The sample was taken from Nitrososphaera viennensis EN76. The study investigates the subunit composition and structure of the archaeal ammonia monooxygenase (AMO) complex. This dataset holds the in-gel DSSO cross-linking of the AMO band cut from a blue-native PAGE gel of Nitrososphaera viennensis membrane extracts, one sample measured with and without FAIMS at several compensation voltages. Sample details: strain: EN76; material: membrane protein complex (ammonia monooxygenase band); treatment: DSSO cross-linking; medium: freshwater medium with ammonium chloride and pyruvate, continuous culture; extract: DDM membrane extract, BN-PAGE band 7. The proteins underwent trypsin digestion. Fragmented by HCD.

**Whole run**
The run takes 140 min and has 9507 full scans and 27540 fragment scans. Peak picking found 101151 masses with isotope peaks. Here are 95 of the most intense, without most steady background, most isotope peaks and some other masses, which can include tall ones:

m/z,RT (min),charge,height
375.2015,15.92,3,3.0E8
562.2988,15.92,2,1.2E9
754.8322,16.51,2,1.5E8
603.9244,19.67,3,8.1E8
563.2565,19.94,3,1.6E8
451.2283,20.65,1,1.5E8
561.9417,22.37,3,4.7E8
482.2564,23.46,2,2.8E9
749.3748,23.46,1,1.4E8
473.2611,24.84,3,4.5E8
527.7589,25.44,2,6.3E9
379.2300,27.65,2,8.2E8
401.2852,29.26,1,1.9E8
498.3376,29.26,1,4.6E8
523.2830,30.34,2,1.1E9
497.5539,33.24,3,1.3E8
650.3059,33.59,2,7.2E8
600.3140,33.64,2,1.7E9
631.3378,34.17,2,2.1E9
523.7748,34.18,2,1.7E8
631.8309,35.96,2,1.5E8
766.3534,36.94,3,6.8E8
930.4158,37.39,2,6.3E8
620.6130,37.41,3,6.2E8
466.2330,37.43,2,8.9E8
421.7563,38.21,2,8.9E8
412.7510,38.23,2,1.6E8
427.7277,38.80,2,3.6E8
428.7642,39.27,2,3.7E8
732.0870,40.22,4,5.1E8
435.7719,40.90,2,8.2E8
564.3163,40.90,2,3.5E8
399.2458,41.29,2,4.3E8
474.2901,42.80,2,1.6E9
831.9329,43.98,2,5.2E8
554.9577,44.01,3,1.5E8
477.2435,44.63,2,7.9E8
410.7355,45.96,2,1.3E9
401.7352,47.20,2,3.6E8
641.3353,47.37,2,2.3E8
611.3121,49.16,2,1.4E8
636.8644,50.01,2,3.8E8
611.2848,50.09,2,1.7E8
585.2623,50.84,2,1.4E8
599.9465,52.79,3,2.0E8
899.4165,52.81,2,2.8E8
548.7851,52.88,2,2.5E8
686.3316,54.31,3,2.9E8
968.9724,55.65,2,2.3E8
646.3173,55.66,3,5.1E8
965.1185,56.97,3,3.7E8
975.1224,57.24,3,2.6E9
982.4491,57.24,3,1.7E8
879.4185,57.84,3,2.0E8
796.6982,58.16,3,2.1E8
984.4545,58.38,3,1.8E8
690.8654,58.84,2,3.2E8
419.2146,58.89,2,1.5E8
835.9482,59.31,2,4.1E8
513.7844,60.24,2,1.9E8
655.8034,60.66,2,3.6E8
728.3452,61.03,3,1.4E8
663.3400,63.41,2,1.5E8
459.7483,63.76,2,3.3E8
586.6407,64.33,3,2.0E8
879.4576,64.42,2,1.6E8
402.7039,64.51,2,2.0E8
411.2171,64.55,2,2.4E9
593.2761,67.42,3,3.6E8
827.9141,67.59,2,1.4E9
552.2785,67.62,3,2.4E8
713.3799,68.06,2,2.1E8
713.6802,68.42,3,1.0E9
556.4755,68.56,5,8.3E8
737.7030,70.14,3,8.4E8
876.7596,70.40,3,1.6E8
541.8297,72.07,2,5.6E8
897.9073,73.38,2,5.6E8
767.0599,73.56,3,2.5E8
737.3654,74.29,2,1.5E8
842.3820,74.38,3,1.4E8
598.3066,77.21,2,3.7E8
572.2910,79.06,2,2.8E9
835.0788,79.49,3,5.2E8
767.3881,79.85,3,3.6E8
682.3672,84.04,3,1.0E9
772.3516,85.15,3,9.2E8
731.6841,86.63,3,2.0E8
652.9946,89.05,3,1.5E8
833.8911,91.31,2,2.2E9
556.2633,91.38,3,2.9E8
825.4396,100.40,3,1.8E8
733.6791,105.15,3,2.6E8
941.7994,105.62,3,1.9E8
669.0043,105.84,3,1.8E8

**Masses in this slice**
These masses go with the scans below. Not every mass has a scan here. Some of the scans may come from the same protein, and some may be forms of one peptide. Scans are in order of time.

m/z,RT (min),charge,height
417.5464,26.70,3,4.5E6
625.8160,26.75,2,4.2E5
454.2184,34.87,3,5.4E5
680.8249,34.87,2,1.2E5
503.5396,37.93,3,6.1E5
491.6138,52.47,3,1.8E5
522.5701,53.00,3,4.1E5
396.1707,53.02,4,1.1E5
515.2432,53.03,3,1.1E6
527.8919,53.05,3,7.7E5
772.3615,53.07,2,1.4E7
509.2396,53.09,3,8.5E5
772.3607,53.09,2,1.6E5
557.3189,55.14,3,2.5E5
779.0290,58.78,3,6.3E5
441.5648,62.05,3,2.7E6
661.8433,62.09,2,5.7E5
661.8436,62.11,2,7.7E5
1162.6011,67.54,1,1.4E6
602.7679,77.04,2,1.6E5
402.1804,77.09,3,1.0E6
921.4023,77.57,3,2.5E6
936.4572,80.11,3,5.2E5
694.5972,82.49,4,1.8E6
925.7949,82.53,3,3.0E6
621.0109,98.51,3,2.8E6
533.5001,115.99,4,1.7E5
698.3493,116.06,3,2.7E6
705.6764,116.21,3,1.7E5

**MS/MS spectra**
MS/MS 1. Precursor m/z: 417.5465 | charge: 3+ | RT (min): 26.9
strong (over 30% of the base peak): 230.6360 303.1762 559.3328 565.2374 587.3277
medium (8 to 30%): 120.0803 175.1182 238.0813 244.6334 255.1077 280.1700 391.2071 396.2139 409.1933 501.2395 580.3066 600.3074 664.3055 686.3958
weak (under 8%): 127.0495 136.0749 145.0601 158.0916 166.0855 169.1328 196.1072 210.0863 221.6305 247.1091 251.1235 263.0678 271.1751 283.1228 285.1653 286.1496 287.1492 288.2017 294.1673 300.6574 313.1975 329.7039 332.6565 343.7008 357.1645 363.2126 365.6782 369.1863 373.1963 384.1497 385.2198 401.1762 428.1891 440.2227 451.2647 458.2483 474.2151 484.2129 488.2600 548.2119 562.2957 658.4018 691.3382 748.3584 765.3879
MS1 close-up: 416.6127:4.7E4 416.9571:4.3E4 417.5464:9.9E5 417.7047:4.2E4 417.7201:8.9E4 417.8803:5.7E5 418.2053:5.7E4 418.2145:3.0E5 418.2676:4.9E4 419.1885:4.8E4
Putative peptide: FRSPVVM[+15.9949]DQR (confidence 0.99)
Marked peaks: 175.1182 is y1, 303.1762 is y2, 565.2374 is y4, 283.1228 is y4^2, 664.3055 is y5, 332.6565 is y5^2, 391.2071 is b3, 196.1072 is b3^2, 488.2600 is b4, 244.6334 is b4^2, 587.3277 is b5, 294.1673 is b5^2, 686.3958 is b6, 343.7008 is b6^2, 158.0916 is y1-NH3, 286.1496 is y2-NH3, 401.1762 is y3-NH3, 501.2395 is y4-CH4SO, 548.2119 is y4-NH3, 251.1235 is y4-CH4SO^2, 600.3074 is y5-CH4SO, 300.6574 is y5-CH4SO^2, 287.1492 is b2-NH3, 373.1963 is b3-H2O, 285.1653 is b5-H2O^2, 363.2126 is a3, 559.3328 is a5, 658.4018 is a6, 396.2139 is precursor-CH4SO^3, 247.1091 is int VM[+15.9949], 263.0678 is int M[+15.9949]D, 120.0803 is F immonium

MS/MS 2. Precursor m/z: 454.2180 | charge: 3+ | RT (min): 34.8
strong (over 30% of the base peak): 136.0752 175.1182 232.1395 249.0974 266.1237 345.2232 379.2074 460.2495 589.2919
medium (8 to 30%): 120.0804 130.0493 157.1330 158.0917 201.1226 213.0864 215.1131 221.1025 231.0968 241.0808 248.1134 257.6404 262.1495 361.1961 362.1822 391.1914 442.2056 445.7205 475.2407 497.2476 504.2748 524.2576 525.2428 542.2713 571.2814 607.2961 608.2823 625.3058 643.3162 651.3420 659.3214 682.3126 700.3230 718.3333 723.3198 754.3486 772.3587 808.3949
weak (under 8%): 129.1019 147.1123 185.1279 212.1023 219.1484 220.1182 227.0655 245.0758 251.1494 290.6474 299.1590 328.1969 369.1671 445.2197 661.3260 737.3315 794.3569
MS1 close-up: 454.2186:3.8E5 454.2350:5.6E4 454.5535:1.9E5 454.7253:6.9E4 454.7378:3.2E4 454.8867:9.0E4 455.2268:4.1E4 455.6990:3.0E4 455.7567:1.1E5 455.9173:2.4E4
Putative peptide: QHLYTEEDIGR (confidence 0.99)
Marked peaks: 175.1182 is y1, 232.1395 is y2, 345.2232 is y3, 460.2495 is y4, 589.2919 is y5, 718.3333 is y6, 266.1237 is b2, 379.2074 is b3, 542.2713 is b4, 643.3162 is b5, 772.3587 is b6, 158.0917 is y1-NH3, 215.1131 is y2-NH3, 328.1969 is y3-NH3, 571.2814 is y5-H2O, 700.3230 is y6-H2O, 608.2823 is y10-NH3^2, 248.1134 is b2-H2O, 249.0974 is b2-NH3, 361.1961 is b3-H2O, 362.1822 is b3-NH3, 524.2576 is b4-H2O, 525.2428 is b4-NH3, 625.3058 is b5-H2O, 754.3486 is b6-H2O, 213.0864 is int TE-H2O, 227.0655 is int ED-H2O, 231.0968 is int TE, 245.0758 is int ED, 251.1494 is int HL, 136.0752 is Y immonium

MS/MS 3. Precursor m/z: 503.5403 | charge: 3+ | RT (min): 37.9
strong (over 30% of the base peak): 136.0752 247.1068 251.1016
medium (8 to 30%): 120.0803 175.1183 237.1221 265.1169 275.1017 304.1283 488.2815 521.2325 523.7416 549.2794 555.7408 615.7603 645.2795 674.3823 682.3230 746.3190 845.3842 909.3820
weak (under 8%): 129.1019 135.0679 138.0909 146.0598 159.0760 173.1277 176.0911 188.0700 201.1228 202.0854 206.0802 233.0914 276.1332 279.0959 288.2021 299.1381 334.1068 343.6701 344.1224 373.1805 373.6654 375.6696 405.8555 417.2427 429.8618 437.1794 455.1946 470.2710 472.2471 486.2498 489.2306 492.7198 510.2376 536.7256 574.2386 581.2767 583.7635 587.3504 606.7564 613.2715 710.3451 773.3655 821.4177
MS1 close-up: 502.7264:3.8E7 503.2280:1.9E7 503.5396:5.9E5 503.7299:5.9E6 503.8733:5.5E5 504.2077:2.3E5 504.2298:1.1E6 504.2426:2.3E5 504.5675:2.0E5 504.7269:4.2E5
Putative peptide: DYGTYYTAHM[+15.9949]DR (confidence 0.99)
Marked peaks: 175.1183 is y1, 437.1794 is y3, 574.2386 is y4, 645.2795 is y5, 746.3190 is y6, 373.6654 is y6^2, 909.3820 is y7, 455.1946 is y7^2, 615.7603 is y10^2, 279.0959 is b2, 536.7256 is b9^2, 373.1805 is y3-CH4SO, 510.2376 is y4-CH4SO, 581.2767 is y5-CH4SO, 682.3230 is y6-CH4SO, 845.3842 is y7-CH4SO, 583.7635 is y10-CH4SO^2, 606.7564 is y10-H2O^2, 251.1016 is a2, 159.0760 is int GT, 237.1221 is int TY-CO, 247.1068 is int TY-H2O, 265.1169 is int TY, 136.0752 is Y immonium

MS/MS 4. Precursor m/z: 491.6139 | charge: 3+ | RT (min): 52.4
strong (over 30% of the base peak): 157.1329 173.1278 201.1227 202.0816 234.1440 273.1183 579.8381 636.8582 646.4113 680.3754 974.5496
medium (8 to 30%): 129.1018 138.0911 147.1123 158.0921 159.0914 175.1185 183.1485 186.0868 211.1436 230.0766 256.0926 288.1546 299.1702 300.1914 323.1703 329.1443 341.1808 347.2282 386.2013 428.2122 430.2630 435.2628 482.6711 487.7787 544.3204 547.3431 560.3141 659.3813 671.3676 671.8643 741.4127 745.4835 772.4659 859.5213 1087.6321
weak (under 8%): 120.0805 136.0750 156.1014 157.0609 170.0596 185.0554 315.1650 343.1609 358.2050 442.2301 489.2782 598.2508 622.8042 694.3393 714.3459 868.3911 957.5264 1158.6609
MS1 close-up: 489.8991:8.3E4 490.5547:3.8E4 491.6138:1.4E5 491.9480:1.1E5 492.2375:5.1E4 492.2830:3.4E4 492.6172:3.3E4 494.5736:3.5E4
Putative peptide: not identified

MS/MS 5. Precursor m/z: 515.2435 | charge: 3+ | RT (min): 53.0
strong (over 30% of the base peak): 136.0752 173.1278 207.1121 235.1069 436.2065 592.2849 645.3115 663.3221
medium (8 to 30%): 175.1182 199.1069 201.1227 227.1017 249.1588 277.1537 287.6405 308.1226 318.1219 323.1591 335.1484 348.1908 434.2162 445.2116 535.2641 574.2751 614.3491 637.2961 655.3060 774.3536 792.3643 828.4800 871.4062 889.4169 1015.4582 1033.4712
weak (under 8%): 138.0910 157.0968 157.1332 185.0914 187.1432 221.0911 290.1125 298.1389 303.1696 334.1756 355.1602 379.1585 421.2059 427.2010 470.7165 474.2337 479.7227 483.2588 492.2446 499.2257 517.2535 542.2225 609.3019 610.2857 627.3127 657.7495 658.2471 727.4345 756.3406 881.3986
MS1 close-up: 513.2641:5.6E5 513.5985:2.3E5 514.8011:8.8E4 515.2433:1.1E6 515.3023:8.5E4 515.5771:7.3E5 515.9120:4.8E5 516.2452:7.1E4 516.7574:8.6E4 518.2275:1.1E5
Putative peptide: YALYGSPEAGTVC[+57.0215]R (confidence 0.99)
Marked peaks: 175.1182 is y1, 335.1484 is y2, 434.2162 is y3, 535.2641 is y4, 592.2849 is y5, 663.3221 is y6, 792.3643 is y7, 889.4169 is y8, 445.2116 is y8^2, 1033.4712 is y10, 235.1069 is b2, 348.1908 is b3, 655.3060 is b6, 881.3986 is b8, 318.1219 is y2-NH3, 517.2535 is y4-H2O, 574.2751 is y5-H2O, 287.6405 is y5-H2O^2, 645.3115 is y6-H2O, 323.1591 is y6-H2O^2, 774.3536 is y7-H2O, 871.4062 is y8-H2O, 436.2065 is y8-H2O^2, 479.7227 is y9-H2O^2, 1015.4582 is y10-H2O, 637.2961 is b6-H2O, 207.1121 is a2, 627.3127 is a6, 157.0968 is int SP-CO, 173.1278 is int TV-CO, 185.0914 is int SP, 199.1069 is int PE-CO, 201.1227 is int TV, 221.0911 is int YG, 227.1017 is int PE, 249.1588 is int LY-CO, 277.1537 is int LY, 290.1125 is int YGS-H2O, 298.1389 is int PEA, 308.1226 is int YGS, 334.1756 is int LYG, 355.1602 is int PEAG, 421.2059 is int LYGS, 136.0752 is Y immonium

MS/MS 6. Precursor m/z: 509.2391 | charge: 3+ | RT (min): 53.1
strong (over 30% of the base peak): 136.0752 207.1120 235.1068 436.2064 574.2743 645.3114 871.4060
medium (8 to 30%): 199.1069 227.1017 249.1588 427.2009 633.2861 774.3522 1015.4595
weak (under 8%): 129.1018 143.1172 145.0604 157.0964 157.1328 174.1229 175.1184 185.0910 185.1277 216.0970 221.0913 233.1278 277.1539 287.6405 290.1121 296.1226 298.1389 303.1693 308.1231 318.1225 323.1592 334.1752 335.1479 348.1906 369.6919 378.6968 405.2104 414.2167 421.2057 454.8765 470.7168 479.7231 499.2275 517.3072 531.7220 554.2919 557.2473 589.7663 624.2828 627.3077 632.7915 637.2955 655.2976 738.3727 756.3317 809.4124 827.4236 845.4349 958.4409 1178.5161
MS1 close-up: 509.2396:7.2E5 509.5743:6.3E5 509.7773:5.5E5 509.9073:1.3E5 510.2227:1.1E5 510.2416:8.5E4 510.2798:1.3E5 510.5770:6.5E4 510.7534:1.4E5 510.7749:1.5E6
Against scan 5, the neutral mass is about 18.01 Da lighter. The peaks in common include scan 5's b2, b3, y1 and y2. Moved by the same mass, divided by the ion's charge: scan 5's y5 to 574.2743, y6 to 645.3114, y7 to 774.3522, y8 to 871.4060, y8^2 to 436.2064.
Putative peptide: YALYGSPEAGT[-18.0106]VC[+57.0215]R (confidence 0.85)
Marked peaks: 175.1184 is y1, 335.1479 is y2, 574.2743 is y5, 287.6405 is y5^2, 645.3114 is y6, 323.1592 is y6^2, 774.3522 is y7, 871.4060 is y8, 436.2064 is y8^2, 958.4409 is y9, 479.7231 is y9^2, 1015.4595 is y10, 1178.5161 is y11, 589.7663 is y11^2, 235.1068 is b2, 348.1906 is b3, 318.1225 is y2-NH3, 557.2473 is y5-NH3, 427.2009 is y8-H2O^2, 470.7168 is y9-H2O^2, 499.2275 is y10-H2O^2, 637.2955 is b6-H2O, 207.1120 is a2, 145.0604 is int GS, 157.0964 is int SP-CO, 157.1328 is int AL-CO, 185.0910 is int SP, 185.1277 is int AL, 199.1069 is int PE-CO, 221.0913 is int YG, 227.1017 is int PE, 249.1588 is int LY-CO, 277.1539 is int LY, 290.1121 is int YGS-H2O, 298.1389 is int PEA, 308.1231 is int YGS, 334.1752 is int LYG, 405.2104 is int ALYG, 421.2057 is int LYGS, 136.0752 is Y immonium

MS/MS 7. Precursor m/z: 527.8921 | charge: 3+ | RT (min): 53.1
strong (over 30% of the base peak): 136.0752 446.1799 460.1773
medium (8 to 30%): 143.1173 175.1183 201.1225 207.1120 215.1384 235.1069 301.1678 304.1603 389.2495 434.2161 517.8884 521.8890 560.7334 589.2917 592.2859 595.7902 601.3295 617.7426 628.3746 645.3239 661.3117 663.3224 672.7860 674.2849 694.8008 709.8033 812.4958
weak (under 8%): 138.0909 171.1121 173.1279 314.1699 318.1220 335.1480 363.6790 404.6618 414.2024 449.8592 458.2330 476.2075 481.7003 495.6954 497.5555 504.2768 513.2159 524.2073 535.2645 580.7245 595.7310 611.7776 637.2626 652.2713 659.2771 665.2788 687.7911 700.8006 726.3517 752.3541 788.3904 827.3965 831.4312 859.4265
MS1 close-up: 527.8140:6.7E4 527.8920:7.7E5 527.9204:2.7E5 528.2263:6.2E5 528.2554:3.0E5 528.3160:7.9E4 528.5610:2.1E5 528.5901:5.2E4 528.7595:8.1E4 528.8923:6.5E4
Relative to scan 5, this peptide measures about 37.95 Da heavier. Shared peaks include that scan's b2, y1, y2, y3, y4, y5 and y6.
Putative peptide: YALYGSPEAGTVC[+57.0215]R and a calcium ion in place of two protons (+37.947 Da), position not fixed by the fragments (confidence 0.90)
Marked peaks: 175.1183 is y1, 335.1480 is y2, 434.2161 is y3, 535.2645 is y4, 592.2859 is y5, 663.3224 is y6, 617.7426 is y11^2, 674.2849 is y12^2, 449.8592 is y12^3, 709.8033 is y13^2, 235.1069 is b2, 752.3541 is b7, 318.1220 is y2-NH3, 665.2788 is y12-H2O^2, 700.8006 is y13-H2O^2, 207.1120 is a2, 521.8890 is precursor-H2O^3, 173.1279 is int TV-CO, 201.1225 is int TV, 136.0752 is Y immonium

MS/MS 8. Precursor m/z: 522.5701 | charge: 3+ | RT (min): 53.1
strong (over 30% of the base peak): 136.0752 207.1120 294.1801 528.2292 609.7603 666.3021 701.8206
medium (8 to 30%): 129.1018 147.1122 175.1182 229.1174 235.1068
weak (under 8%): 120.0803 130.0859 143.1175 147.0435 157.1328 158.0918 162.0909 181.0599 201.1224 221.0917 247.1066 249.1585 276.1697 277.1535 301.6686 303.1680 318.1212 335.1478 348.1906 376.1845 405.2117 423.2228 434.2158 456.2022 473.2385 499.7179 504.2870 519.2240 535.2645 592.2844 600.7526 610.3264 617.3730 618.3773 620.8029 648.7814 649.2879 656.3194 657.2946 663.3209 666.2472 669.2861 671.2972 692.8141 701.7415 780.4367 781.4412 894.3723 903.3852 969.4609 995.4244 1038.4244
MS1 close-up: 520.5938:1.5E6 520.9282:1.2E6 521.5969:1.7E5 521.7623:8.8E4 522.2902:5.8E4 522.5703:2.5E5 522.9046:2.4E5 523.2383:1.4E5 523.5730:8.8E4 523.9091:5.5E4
Against scan 5, the neutral mass is about 21.98 Da heavier. Shared peaks include scan 5's b2, b3, y1, y2, y3, y4, y5 and y6. Shifted by that mass, divided by the ion's charge: scan 5's b8 to 903.3852, y8^2 to 456.2022.
Putative peptide: YALYGSPEAGTVC[+57.0215]R plus a sodium ion in place of a proton (+21.982 Da), site not determined (confidence 0.90)
Marked peaks: 175.1182 is y1, 335.1478 is y2, 434.2158 is y3, 535.2645 is y4, 592.2844 is y5, 663.3209 is y6, 456.2022 is y8^2, 499.7179 is y9^2, 528.2292 is y10^2, 609.7603 is y11^2, 666.3021 is y12^2, 701.8206 is y13^2, 235.1068 is b2, 348.1906 is b3, 903.3852 is b8, 158.0918 is y1-NH3, 318.1212 is y2-NH3, 894.3723 is y8-NH3, 1038.4244 is y10-NH3, 519.2240 is y10-H2O^2, 600.7526 is y11-H2O^2, 657.2946 is y12-H2O^2, 692.8141 is y13-H2O^2, 207.1120 is a2, 201.1224 is int TV, 221.0917 is int YG, 249.1585 is int LY-CO, 277.1535 is int LY, 405.2117 is int ALYG, 136.0752 is Y immonium

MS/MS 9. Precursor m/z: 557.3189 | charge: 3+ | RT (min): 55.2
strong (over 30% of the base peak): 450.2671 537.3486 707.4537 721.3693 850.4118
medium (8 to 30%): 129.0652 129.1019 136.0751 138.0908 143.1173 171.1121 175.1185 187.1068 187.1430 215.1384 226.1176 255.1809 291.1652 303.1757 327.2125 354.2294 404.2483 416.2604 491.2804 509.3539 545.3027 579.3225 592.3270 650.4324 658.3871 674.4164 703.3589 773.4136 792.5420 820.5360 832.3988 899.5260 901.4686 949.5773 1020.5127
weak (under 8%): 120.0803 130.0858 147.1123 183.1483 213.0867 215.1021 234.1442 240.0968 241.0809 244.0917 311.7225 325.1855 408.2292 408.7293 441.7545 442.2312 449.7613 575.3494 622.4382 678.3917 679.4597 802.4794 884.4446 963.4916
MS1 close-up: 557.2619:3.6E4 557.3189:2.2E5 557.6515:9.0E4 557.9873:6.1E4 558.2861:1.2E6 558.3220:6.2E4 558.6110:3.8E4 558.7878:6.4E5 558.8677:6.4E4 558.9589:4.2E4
Putative peptide: AVRPIIGIEETSLGSK (confidence 0.99)
Marked peaks: 147.1123 is y1, 234.1442 is y2, 291.1652 is y3, 404.2483 is y4, 491.2804 is y5, 592.3270 is y6, 721.3693 is y7, 850.4118 is y8, 963.4916 is y9, 1020.5127 is y10, 171.1121 is b2, 327.2125 is b3, 537.3486 is b5, 650.4324 is b6, 707.4537 is b7, 354.2294 is b7^2, 820.5360 is b8, 949.5773 is b9, 129.1019 is y1-H2O, 130.0858 is y1-NH3, 703.3589 is y7-H2O, 832.3988 is y8-H2O, 143.1173 is a2, 509.3539 is a5, 622.4382 is a6, 679.4597 is a7, 792.5420 is a8

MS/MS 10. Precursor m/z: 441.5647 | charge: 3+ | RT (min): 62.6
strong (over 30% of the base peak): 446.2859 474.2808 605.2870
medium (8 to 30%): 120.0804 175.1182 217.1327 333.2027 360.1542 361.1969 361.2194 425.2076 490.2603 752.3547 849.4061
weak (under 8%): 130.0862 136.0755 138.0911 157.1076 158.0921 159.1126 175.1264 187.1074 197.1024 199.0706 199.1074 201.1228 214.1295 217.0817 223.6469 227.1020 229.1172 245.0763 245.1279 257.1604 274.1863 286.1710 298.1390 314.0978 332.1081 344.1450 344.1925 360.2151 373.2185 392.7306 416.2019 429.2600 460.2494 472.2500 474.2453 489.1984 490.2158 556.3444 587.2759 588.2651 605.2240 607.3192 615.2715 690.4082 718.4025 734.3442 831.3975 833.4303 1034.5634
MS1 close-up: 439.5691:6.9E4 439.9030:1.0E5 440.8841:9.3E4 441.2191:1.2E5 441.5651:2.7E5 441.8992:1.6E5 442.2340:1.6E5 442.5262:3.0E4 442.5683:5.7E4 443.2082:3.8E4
Putative peptide: RGFLPFDESVR (confidence 0.99)
Marked peaks: 175.1182 is y1, 274.1863 is y2, 361.2194 is y3, 490.2603 is y4, 605.2870 is y5, 752.3547 is y6, 849.4061 is y7, 425.2076 is y7^2, 214.1295 is b2, 361.1969 is b3, 474.2808 is b4, 286.1710 is b5^2, 718.4025 is b6, 833.4303 is b7, 157.1076 is y1-H2O, 158.0921 is y1-NH3, 257.1604 is y2-NH3, 344.1925 is y3-NH3, 472.2500 is y4-H2O, 587.2759 is y5-H2O, 588.2651 is y5-NH3, 734.3442 is y6-H2O, 831.3975 is y7-H2O, 416.2019 is y7-H2O^2, 197.1024 is b2-NH3, 333.2027 is a3, 446.2859 is a4, 690.4082 is a6, 159.1126 is int SV-CO, 187.1074 is int SV, 199.0706 is int ES-H2O, 217.0817 is int ES, 217.1327 is int PF-CO, 245.0763 is int DE, 245.1279 is int PF, 314.0978 is int DES-H2O, 332.1081 is int DES, 360.1542 is int PFD, 489.1984 is int PFDE, 120.0804 is F immonium

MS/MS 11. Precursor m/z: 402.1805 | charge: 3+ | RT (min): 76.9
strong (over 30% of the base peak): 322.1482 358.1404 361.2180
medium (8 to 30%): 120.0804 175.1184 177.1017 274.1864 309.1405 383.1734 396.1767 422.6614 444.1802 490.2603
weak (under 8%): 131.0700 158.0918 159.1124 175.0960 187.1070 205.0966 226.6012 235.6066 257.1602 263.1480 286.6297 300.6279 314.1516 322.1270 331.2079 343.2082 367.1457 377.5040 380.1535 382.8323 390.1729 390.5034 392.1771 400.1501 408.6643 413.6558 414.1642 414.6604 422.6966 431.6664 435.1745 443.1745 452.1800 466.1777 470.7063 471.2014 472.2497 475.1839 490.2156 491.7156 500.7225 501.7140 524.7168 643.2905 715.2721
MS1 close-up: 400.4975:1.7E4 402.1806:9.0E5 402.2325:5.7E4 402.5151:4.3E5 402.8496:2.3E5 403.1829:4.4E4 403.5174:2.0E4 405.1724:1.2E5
Relative to scan 10, the neutral mass is about 118.15 Da lighter. Recurring here: scan 10's y1, y2, y3 and y4. Shifted by that mass: that scan's b7 to 715.2721 (b6 here).
Putative peptide: GFLPFDESVR with a calcium ion in place of two protons (+37.947 Da) (unlocalised) (confidence 0.90)
Marked peaks: 175.1184 is y1, 274.1864 is y2, 361.2180 is y3, 490.2603 is y4, 444.1802 is y7^2, 500.7225 is y8^2, 383.1734 is y9^3, 205.0966 is b2, 715.2721 is b6, 158.0918 is y1-NH3, 257.1602 is y2-NH3, 343.2082 is y3-H2O, 472.2497 is y4-H2O, 435.1745 is y7-H2O^2, 491.7156 is y8-H2O^2, 177.1017 is a2, 396.1767 is precursor-H2O^3, 120.0804 is F immonium

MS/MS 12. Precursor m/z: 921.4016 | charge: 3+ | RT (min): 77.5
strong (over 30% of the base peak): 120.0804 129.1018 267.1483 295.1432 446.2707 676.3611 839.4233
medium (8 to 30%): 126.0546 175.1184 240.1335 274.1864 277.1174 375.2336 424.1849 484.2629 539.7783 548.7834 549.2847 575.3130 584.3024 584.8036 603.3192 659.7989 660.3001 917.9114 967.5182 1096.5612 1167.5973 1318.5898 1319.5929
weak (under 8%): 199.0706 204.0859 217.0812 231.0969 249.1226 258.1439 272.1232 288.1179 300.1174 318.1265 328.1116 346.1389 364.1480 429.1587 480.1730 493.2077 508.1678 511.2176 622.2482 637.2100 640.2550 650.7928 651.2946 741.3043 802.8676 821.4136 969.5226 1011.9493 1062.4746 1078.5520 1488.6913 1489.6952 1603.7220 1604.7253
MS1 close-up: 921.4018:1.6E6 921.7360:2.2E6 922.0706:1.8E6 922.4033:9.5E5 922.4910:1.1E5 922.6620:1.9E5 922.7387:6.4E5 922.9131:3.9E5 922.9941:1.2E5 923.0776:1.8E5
Putative peptide: FFESETSTTEDGIC[+47.9847]AEKYTEATVR (confidence 0.90)
Marked peaks: 175.1184 is y1, 274.1864 is y2, 375.2336 is y3, 446.2707 is y4, 575.3130 is y5, 676.3611 is y6, 839.4233 is y7, 967.5182 is y8, 484.2629 is y8^2, 1096.5612 is y9, 548.7834 is y9^2, 1167.5973 is y10, 584.3024 is y10^2, 1318.5898 is y11, 659.7989 is y11^2, 1488.6913 is y13, 1603.7220 is y14, 295.1432 is b2, 424.1849 is b3, 511.2176 is b4, 640.2550 is b5, 741.3043 is b6, 821.4136 is y7-H2O, 1078.5520 is y9-H2O, 539.7783 is y9-H2O^2, 650.7928 is y11-H2O^2, 493.2077 is b4-H2O, 622.2482 is b5-H2O, 267.1483 is a2, 199.0706 is int ES-H2O, 217.0812 is int ES, 231.0969 is int ET, 240.1335 is int EK-H2O, 249.1226 is int FE-CO, 258.1439 is int EK, 277.1174 is int FE, 300.1174 is int SET-H2O, 318.1265 is int SET, 346.1389 is int FES-H2O, 364.1480 is int FES, 480.1730 is int C[+47.9847]AEK, 120.0804 is F immonium, 549.2847 is y9^2 iso1, 584.8036 is y10^2 iso1, 651.2946 is y11-H2O^2 iso1, 660.3001 is y11^2 iso1, 1319.5929 is y11 iso1, 1489.6952 is y13 iso1, 1604.7253 is y14 iso1

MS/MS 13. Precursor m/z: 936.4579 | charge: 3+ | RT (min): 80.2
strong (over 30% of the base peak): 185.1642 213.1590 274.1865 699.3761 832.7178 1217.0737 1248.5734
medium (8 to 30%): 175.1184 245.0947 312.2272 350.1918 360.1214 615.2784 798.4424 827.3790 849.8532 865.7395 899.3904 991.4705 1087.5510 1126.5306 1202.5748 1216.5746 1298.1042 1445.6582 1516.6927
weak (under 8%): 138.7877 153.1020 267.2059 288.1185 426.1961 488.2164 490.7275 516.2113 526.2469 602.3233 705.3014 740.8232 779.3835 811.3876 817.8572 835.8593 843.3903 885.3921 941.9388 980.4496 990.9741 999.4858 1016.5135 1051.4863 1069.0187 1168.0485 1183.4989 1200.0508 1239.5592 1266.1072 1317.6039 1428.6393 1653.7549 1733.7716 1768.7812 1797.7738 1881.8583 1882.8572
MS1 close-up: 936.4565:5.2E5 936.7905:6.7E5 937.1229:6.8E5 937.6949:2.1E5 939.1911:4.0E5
Putative peptide: VIVPM[+15.9949]DGVVLDHAQDDAW[+31.9898]VPGGVDVR (confidence 0.90)
Marked peaks: 175.1184 is y1, 274.1865 is y2, 602.3233 is y6, 699.3761 is y7, 350.1918 is y7^2, 798.4424 is y8, 1016.5135 is y9, 1087.5510 is y10, 1202.5748 is y11, 1317.6039 is y12, 1445.6582 is y13, 1516.6927 is y14, 1653.7549 is y15, 827.3790 is y15^2, 1768.7812 is y16, 1881.8583 is y17, 990.9741 is y18^2, 1069.0187 is y20^2, 1126.5306 is y21^2, 1200.0508 is y22^2, 1248.5734 is y23^2, 832.7178 is y23^3, 1298.1042 is y24^2, 865.7395 is y24^3, 213.1590 is b2, 312.2272 is b3, 999.4858 is y9-NH3, 1428.6393 is y13-NH3, 1168.0485 is y22-CH4SO^2, 1216.5746 is y23-CH4SO^2, 1239.5592 is y23-H2O^2, 1266.1072 is y24-CH4SO^2, 185.1642 is a2, 245.0947 is int PM[+15.9949], 360.1214 is int PM[+15.9949]D, 426.1961 is int PGGVD, 516.2113 is int PM[+15.9949]DGV, 615.2784 is int PM[+15.9949]DGVV, 991.4705 is y18^2 iso1, 1217.0737 is y23-CH4SO^2 iso1, 1882.8572 is y17 iso1

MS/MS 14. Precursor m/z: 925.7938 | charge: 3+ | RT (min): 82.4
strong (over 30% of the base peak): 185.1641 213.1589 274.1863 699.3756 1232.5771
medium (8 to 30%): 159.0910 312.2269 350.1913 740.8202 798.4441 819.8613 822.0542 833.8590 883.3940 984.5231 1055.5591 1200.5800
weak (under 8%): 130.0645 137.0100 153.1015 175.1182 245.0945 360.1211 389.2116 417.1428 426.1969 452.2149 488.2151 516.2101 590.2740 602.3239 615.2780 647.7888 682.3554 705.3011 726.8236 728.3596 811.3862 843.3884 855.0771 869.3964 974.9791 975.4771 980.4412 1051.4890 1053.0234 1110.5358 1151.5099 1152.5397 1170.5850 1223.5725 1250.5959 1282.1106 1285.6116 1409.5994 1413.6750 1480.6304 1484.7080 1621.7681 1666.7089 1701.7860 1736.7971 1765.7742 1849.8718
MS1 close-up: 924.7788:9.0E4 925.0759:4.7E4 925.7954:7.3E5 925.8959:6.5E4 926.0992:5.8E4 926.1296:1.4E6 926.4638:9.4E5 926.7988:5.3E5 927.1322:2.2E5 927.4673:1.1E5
Against scan 13, the neutral mass is about 31.99 Da lighter. Shared peaks include that scan's b2, b3, y1, y2, y6, y7, y7^2 and y8. Moved by the same mass: scan 13's y9 to 984.5231, y10 to 1055.5591, y11 to 1170.5850, y12 to 1285.6116, y13 to 1413.6750.
Putative peptide: VIVPM[+15.9949]DGVVLDHAQDDAWVPGGVDVR (confidence 0.99)
Marked peaks: 175.1182 is y1, 274.1863 is y2, 389.2116 is y3, 602.3239 is y6, 699.3756 is y7, 350.1913 is y7^2, 798.4441 is y8, 984.5231 is y9, 1055.5591 is y10, 1170.5850 is y11, 1285.6116 is y12, 1413.6750 is y13, 1484.7080 is y14, 1621.7681 is y15, 811.3862 is y15^2, 1736.7971 is y16, 1849.8718 is y17, 974.9791 is y18^2, 1053.0234 is y20^2, 1110.5358 is y21^2, 1232.5771 is y23^2, 822.0542 is y23^3, 1282.1106 is y24^2, 855.0771 is y24^3, 213.1589 is b2, 312.2269 is b3, 728.3596 is b7, 682.3554 is y7-NH3, 1200.5800 is y23-CH4SO^2, 1223.5725 is y23-H2O^2, 185.1641 is a2, 245.0945 is int PM[+15.9949], 360.1211 is int PM[+15.9949]D, 417.1428 is int PM[+15.9949]DG, 426.1969 is int PGGVD, 516.2101 is int PM[+15.9949]DGV, 615.2780 is int PM[+15.9949]DGVV, 159.0910 is W immonium, 975.4771 is y18^2 iso1

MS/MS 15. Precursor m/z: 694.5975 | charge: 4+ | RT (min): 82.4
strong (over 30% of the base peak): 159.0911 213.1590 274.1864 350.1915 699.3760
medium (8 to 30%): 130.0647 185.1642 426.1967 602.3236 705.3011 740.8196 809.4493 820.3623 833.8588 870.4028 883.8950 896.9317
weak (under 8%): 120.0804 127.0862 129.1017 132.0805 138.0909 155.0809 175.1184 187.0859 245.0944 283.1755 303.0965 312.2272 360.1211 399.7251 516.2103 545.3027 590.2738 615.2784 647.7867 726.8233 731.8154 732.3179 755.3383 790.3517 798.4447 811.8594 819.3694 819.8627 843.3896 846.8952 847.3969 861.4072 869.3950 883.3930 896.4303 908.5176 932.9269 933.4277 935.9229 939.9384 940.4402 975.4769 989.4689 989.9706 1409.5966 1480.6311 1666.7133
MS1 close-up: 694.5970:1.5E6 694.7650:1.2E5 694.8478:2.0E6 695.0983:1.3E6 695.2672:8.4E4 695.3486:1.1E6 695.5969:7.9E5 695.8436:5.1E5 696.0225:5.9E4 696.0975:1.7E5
Same neutral mass as scan 14, at another charge and at about the same time. The peaks in common include scan 14's b2, b3, y1, y2, y6, y7, y7^2 and y8.
Putative peptide: VIVPM[+15.9949]DGVVLDHAQDDAWVPGGVDVR (confidence 0.85)
Marked peaks: 175.1184 is y1, 274.1864 is y2, 545.3027 is y5, 602.3236 is y6, 699.3760 is y7, 350.1915 is y7^2, 798.4447 is y8, 399.7251 is y8^2, 213.1590 is b2, 312.2272 is b3, 896.4303 is b17^2, 989.4689 is b18^2, 185.1642 is a2, 127.0862 is int PG-CO, 155.0809 is int PG, 245.0944 is int PM[+15.9949], 360.1211 is int PM[+15.9949]D, 426.1967 is int PGGVD, 516.2103 is int PM[+15.9949]DGV, 615.2784 is int PM[+15.9949]DGVV, 159.0911 is W immonium, 896.9317 is b17^2 iso1, 989.9706 is b18^2 iso1

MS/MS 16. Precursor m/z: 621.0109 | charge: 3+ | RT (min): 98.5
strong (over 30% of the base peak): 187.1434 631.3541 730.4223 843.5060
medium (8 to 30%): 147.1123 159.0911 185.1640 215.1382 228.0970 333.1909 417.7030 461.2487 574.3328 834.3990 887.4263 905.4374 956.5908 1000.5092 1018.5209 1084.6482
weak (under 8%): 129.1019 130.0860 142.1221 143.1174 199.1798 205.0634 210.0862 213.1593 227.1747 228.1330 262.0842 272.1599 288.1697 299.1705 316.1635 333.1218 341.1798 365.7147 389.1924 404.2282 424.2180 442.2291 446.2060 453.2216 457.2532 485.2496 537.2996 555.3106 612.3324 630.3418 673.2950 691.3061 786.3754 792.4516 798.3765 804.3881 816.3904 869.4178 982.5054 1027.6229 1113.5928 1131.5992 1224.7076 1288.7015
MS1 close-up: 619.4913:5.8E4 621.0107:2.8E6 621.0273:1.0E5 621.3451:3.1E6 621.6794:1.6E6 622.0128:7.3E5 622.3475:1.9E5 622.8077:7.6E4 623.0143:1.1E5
Putative peptide: TIGSTIGM[+15.9949]GAILVGLGAWK (confidence 0.99)
Marked peaks: 147.1123 is y1, 333.1909 is y2, 404.2282 is y3, 461.2487 is y4, 574.3328 is y5, 631.3541 is y6, 730.4223 is y7, 365.7147 is y7^2, 843.5060 is y8, 956.5908 is y9, 1027.6229 is y10, 1084.6482 is y11, 1288.7015 is y13, 215.1382 is b2, 272.1599 is b3, 630.3418 is b7, 834.3990 is b9, 905.4374 is b10, 1018.5209 is b11, 1131.5992 is b12, 129.1019 is y1-H2O, 130.0860 is y1-NH3, 316.1635 is y2-NH3, 1224.7076 is y13-CH4SO, 341.1798 is b4-H2O, 442.2291 is b5-H2O, 555.3106 is b6-H2O, 612.3324 is b7-H2O, 816.3904 is b9-H2O, 887.4263 is b10-H2O, 1000.5092 is b11-H2O, 1113.5928 is b12-H2O, 187.1434 is a2, 185.1640 is int LV-CO, 199.1798 is int IL-CO, 205.0634 is int GM[+15.9949], 213.1593 is int LV, 227.1747 is int IL, 228.1330 is int GLG, 262.0842 is int GM[+15.9949]G, 299.1705 is int GLGA, 333.1218 is int GM[+15.9949]GA, 159.0911 is W immonium

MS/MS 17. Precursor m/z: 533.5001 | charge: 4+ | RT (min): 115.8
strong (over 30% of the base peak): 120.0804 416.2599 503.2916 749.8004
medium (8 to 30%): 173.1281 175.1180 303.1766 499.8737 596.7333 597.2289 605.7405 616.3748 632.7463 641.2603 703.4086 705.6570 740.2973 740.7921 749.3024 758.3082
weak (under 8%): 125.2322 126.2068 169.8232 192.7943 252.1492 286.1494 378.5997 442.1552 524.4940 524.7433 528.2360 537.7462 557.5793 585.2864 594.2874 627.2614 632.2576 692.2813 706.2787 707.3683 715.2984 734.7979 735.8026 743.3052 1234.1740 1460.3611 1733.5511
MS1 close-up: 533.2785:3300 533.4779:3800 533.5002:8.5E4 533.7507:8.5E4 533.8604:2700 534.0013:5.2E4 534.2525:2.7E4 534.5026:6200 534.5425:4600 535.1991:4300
Putative peptide: QSEDEELLIDAFSLSLQR with a calcium ion in place of two protons (+37.947 Da) (unlocalised) (confidence 0.90)
Marked peaks: 175.1180 is y1, 303.1766 is y2, 416.2599 is y3, 503.2916 is y4, 252.1492 is y4^2, 616.3748 is y5, 703.4086 is y6, 537.7462 is y9^2, 594.2874 is y10^2, 707.3683 is y12^2, 286.1494 is y2-NH3, 585.2864 is y10-H2O^2, 442.1552 is b4-H2O, 120.0804 is F immonium

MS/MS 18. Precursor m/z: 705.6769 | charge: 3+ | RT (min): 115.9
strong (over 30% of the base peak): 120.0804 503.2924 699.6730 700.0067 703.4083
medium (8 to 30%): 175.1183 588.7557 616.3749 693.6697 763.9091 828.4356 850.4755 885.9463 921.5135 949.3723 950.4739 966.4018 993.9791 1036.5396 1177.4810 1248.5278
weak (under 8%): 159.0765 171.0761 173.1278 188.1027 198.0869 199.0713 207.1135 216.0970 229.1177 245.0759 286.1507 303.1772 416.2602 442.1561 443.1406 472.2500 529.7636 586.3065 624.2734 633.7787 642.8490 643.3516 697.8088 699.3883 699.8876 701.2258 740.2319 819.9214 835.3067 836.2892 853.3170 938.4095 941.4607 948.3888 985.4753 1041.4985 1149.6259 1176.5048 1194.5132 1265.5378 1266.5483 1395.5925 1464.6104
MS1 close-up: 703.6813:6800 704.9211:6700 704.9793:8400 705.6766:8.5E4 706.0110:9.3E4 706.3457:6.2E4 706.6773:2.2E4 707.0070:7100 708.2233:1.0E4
Against scan 17, this peptide measures about 15.96 Da lighter. The peaks in common include that scan's y1, y2, y3, y4, y5 and y6.
Putative peptide: QSEDEELLIDAFSLSLQR plus a sodium ion in place of a proton (+21.982 Da), site not determined (confidence 0.90)
Marked peaks: 175.1183 is y1, 303.1772 is y2, 416.2602 is y3, 503.2924 is y4, 616.3749 is y5, 703.4083 is y6, 850.4755 is y7, 921.5135 is y8, 1036.5396 is y9, 1149.6259 is y10, 763.9091 is y13^2, 828.4356 is y14^2, 885.9463 is y15^2, 950.4739 is y16^2, 993.9791 is y17^2, 216.0970 is b2, 740.2319 is b6, 853.3170 is b7, 966.4018 is b8, 1194.5132 is b10, 1265.5378 is b11, 286.1507 is y2-NH3, 819.9214 is y14-NH3^2, 941.4607 is y16-H2O^2, 985.4753 is y17-NH3^2, 198.0869 is b2-H2O, 199.0713 is b2-NH3, 442.1561 is b4-H2O, 443.1406 is b4-NH3, 835.3067 is b7-H2O, 836.2892 is b7-NH3, 948.3888 is b8-H2O, 949.3723 is b8-NH3, 1176.5048 is b10-H2O, 1177.4810 is b10-NH3, 1248.5278 is b11-NH3, 1395.5925 is b12-NH3, 188.1027 is a2, 938.4095 is a8, 699.6730 is precursor-H2O^3, 700.0067 is precursor-NH3^3, 229.1177 is int ID, 245.0759 is int ED, 120.0804 is F immonium, 1266.5483 is b11 iso1

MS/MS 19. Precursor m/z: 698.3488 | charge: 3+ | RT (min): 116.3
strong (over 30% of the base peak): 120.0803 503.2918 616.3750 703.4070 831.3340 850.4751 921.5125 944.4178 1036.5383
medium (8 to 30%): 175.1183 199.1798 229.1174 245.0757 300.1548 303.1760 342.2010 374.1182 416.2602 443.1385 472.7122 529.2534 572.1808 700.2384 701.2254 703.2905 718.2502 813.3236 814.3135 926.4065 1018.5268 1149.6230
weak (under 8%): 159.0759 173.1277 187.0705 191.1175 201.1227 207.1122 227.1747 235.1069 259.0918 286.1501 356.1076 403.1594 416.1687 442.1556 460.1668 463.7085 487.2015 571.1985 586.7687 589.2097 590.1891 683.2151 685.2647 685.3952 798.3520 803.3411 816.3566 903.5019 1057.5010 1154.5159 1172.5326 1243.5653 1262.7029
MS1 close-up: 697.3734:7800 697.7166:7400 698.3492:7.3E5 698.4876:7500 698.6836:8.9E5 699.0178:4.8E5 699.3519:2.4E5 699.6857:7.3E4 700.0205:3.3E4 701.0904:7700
Compared with scan 18, this peptide measures about 21.98 Da lighter. Shared peaks include that scan's y3, y4, y5, y6, y7, y8, y9 and y10. Shifted by that mass: that scan's b6 to 718.2502, b7 to 831.3340, b8 to 944.4178, b10 to 1172.5326, b11 to 1243.5653.
Putative peptide: QSEDEELLIDAFSLSLQR (confidence 0.99)
Marked peaks: 175.1183 is y1, 303.1760 is y2, 416.2602 is y3, 503.2918 is y4, 616.3750 is y5, 703.4070 is y6, 850.4751 is y7, 921.5125 is y8, 1036.5383 is y9, 1149.6230 is y10, 1262.7029 is y11, 460.1668 is b4, 589.2097 is b5, 718.2502 is b6, 831.3340 is b7, 944.4178 is b8, 1057.5010 is b9, 1172.5326 is b10, 1243.5653 is b11, 286.1501 is y2-NH3, 685.3952 is y6-H2O, 903.5019 is y8-H2O, 1018.5268 is y9-H2O, 442.1556 is b4-H2O, 443.1385 is b4-NH3, 571.1985 is b5-H2O, 572.1808 is b5-NH3, 700.2384 is b6-H2O, 701.2254 is b6-NH3, 813.3236 is b7-H2O, 814.3135 is b7-NH3, 926.4065 is b8-H2O, 1154.5159 is b10-H2O, 803.3411 is a7, 159.0759 is int DA-CO, 173.1277 is int SL-CO, 187.0705 is int DA, 199.1798 is int LL-CO, 201.1227 is int SL, 207.1122 is int FS-CO, 227.1747 is int LL, 229.1174 is int ID, 235.1069 is int FS, 245.0757 is int ED, 259.0918 is int EE, 300.1548 is int IDA, 342.2010 is int LID, 356.1076 is int EDE-H2O, 374.1182 is int EDE, 487.2015 is int DEEL, 120.0803 is F immonium

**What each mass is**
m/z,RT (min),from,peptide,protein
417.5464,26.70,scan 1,FRSPVVM[+15.9949]DQR,DUF432 domain-containing protein (A0A060HBN5)
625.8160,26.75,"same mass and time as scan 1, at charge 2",FRSPVVM[+15.9949]DQR,DUF432 domain-containing protein (A0A060HBN5)
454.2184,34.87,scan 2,QHLYTEEDIGR,Putative molybdopterin biosynthesis protein MoeB (A0A060HS36)
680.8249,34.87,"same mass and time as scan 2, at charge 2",QHLYTEEDIGR,Putative molybdopterin biosynthesis protein MoeB (A0A060HS36)
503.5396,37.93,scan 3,DYGTYYTAHM[+15.9949]DR,Uncharacterized protein (A0A060HVJ5)
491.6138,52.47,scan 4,unassigned,-
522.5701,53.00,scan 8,YALYGSPEAGTVC[+57.0215]R + a sodium ion in place of a proton (+21.982 Da) (site open),DUF432 domain-containing protein (A0A060HBN5)
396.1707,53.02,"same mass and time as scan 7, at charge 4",YALYGSPEAGTVC[+57.0215]R + a calcium ion in place of two protons (+37.947 Da) (site open),DUF432 domain-containing protein (A0A060HBN5)
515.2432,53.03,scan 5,YALYGSPEAGTVC[+57.0215]R,DUF432 domain-containing protein (A0A060HBN5)
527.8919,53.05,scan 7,YALYGSPEAGTVC[+57.0215]R with a calcium ion in place of two protons (+37.947 Da); the site is not settled,DUF432 domain-containing protein (A0A060HBN5)
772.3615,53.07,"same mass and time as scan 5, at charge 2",YALYGSPEAGTVC[+57.0215]R,DUF432 domain-containing protein (A0A060HBN5)
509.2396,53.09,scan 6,YALYGSPEAGT[-18.0106]VC[+57.0215]R,DUF432 domain-containing protein (A0A060HBN5)
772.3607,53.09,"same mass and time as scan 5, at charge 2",YALYGSPEAGTVC[+57.0215]R,DUF432 domain-containing protein (A0A060HBN5)
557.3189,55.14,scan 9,AVRPIIGIEETSLGSK,Uncharacterized protein (A0A060HVJ5)
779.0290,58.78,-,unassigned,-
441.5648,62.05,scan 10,RGFLPFDESVR,Uncharacterized protein (A0A060HM83)
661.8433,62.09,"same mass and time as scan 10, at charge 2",RGFLPFDESVR,Uncharacterized protein (A0A060HM83)
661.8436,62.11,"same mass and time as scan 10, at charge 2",RGFLPFDESVR,Uncharacterized protein (A0A060HM83)
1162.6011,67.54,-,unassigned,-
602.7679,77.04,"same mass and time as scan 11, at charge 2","GFLPFDESVR plus a calcium ion in place of two protons (+37.947 Da), site not determined",Uncharacterized protein (A0A060HM83)
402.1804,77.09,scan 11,"GFLPFDESVR plus a calcium ion in place of two protons (+37.947 Da), site not determined",Uncharacterized protein (A0A060HM83)
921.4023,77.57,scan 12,FFESETSTTEDGIC[+47.9847]AEKYTEATVR,DUF432 domain-containing protein (A0A060HBN5)
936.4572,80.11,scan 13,VIVPM[+15.9949]DGVVLDHAQDDAW[+31.9898]VPGGVDVR,DUF432 domain-containing protein (A0A060HBN5)
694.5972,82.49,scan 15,VIVPM[+15.9949]DGVVLDHAQDDAWVPGGVDVR,DUF432 domain-containing protein (A0A060HBN5)
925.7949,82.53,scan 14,VIVPM[+15.9949]DGVVLDHAQDDAWVPGGVDVR,DUF432 domain-containing protein (A0A060HBN5)
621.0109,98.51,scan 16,TIGSTIGM[+15.9949]GAILVGLGAWK,Uncharacterized protein (A0A060HM83)
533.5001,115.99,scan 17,"QSEDEELLIDAFSLSLQR, carrying a calcium ion in place of two protons (+37.947 Da) at an undetermined site",DUF432 domain-containing protein (A0A060HBN5)
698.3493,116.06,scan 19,QSEDEELLIDAFSLSLQR,DUF432 domain-containing protein (A0A060HBN5)
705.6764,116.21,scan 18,"QSEDEELLIDAFSLSLQR and a sodium ion in place of a proton (+21.982 Da), position not fixed by the fragments",DUF432 domain-containing protein (A0A060HBN5)

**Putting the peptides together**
- Scans 1, 5, 6, 7, 8, 12, 13, 14, 15, 17, 18 and 19: 5 peptides of DUF432 domain-containing protein (NVIE_000120, A0A060HBN5). These scans cover residues 112-121, 139-194 and 210-235 of its 276 residues.
- Scans 3 and 9: 2 peptides of Uncharacterized protein (NVIE_028010, A0A060HVJ5). These scans cover residues 15-30 and 46-57 of its 142 residues.
- Scans 10, 11 and 16: 3 peptides of Uncharacterized protein (NVIE_004910, A0A060HM83). These scans cover residues 35-45 and 107-125 of its 140 residues.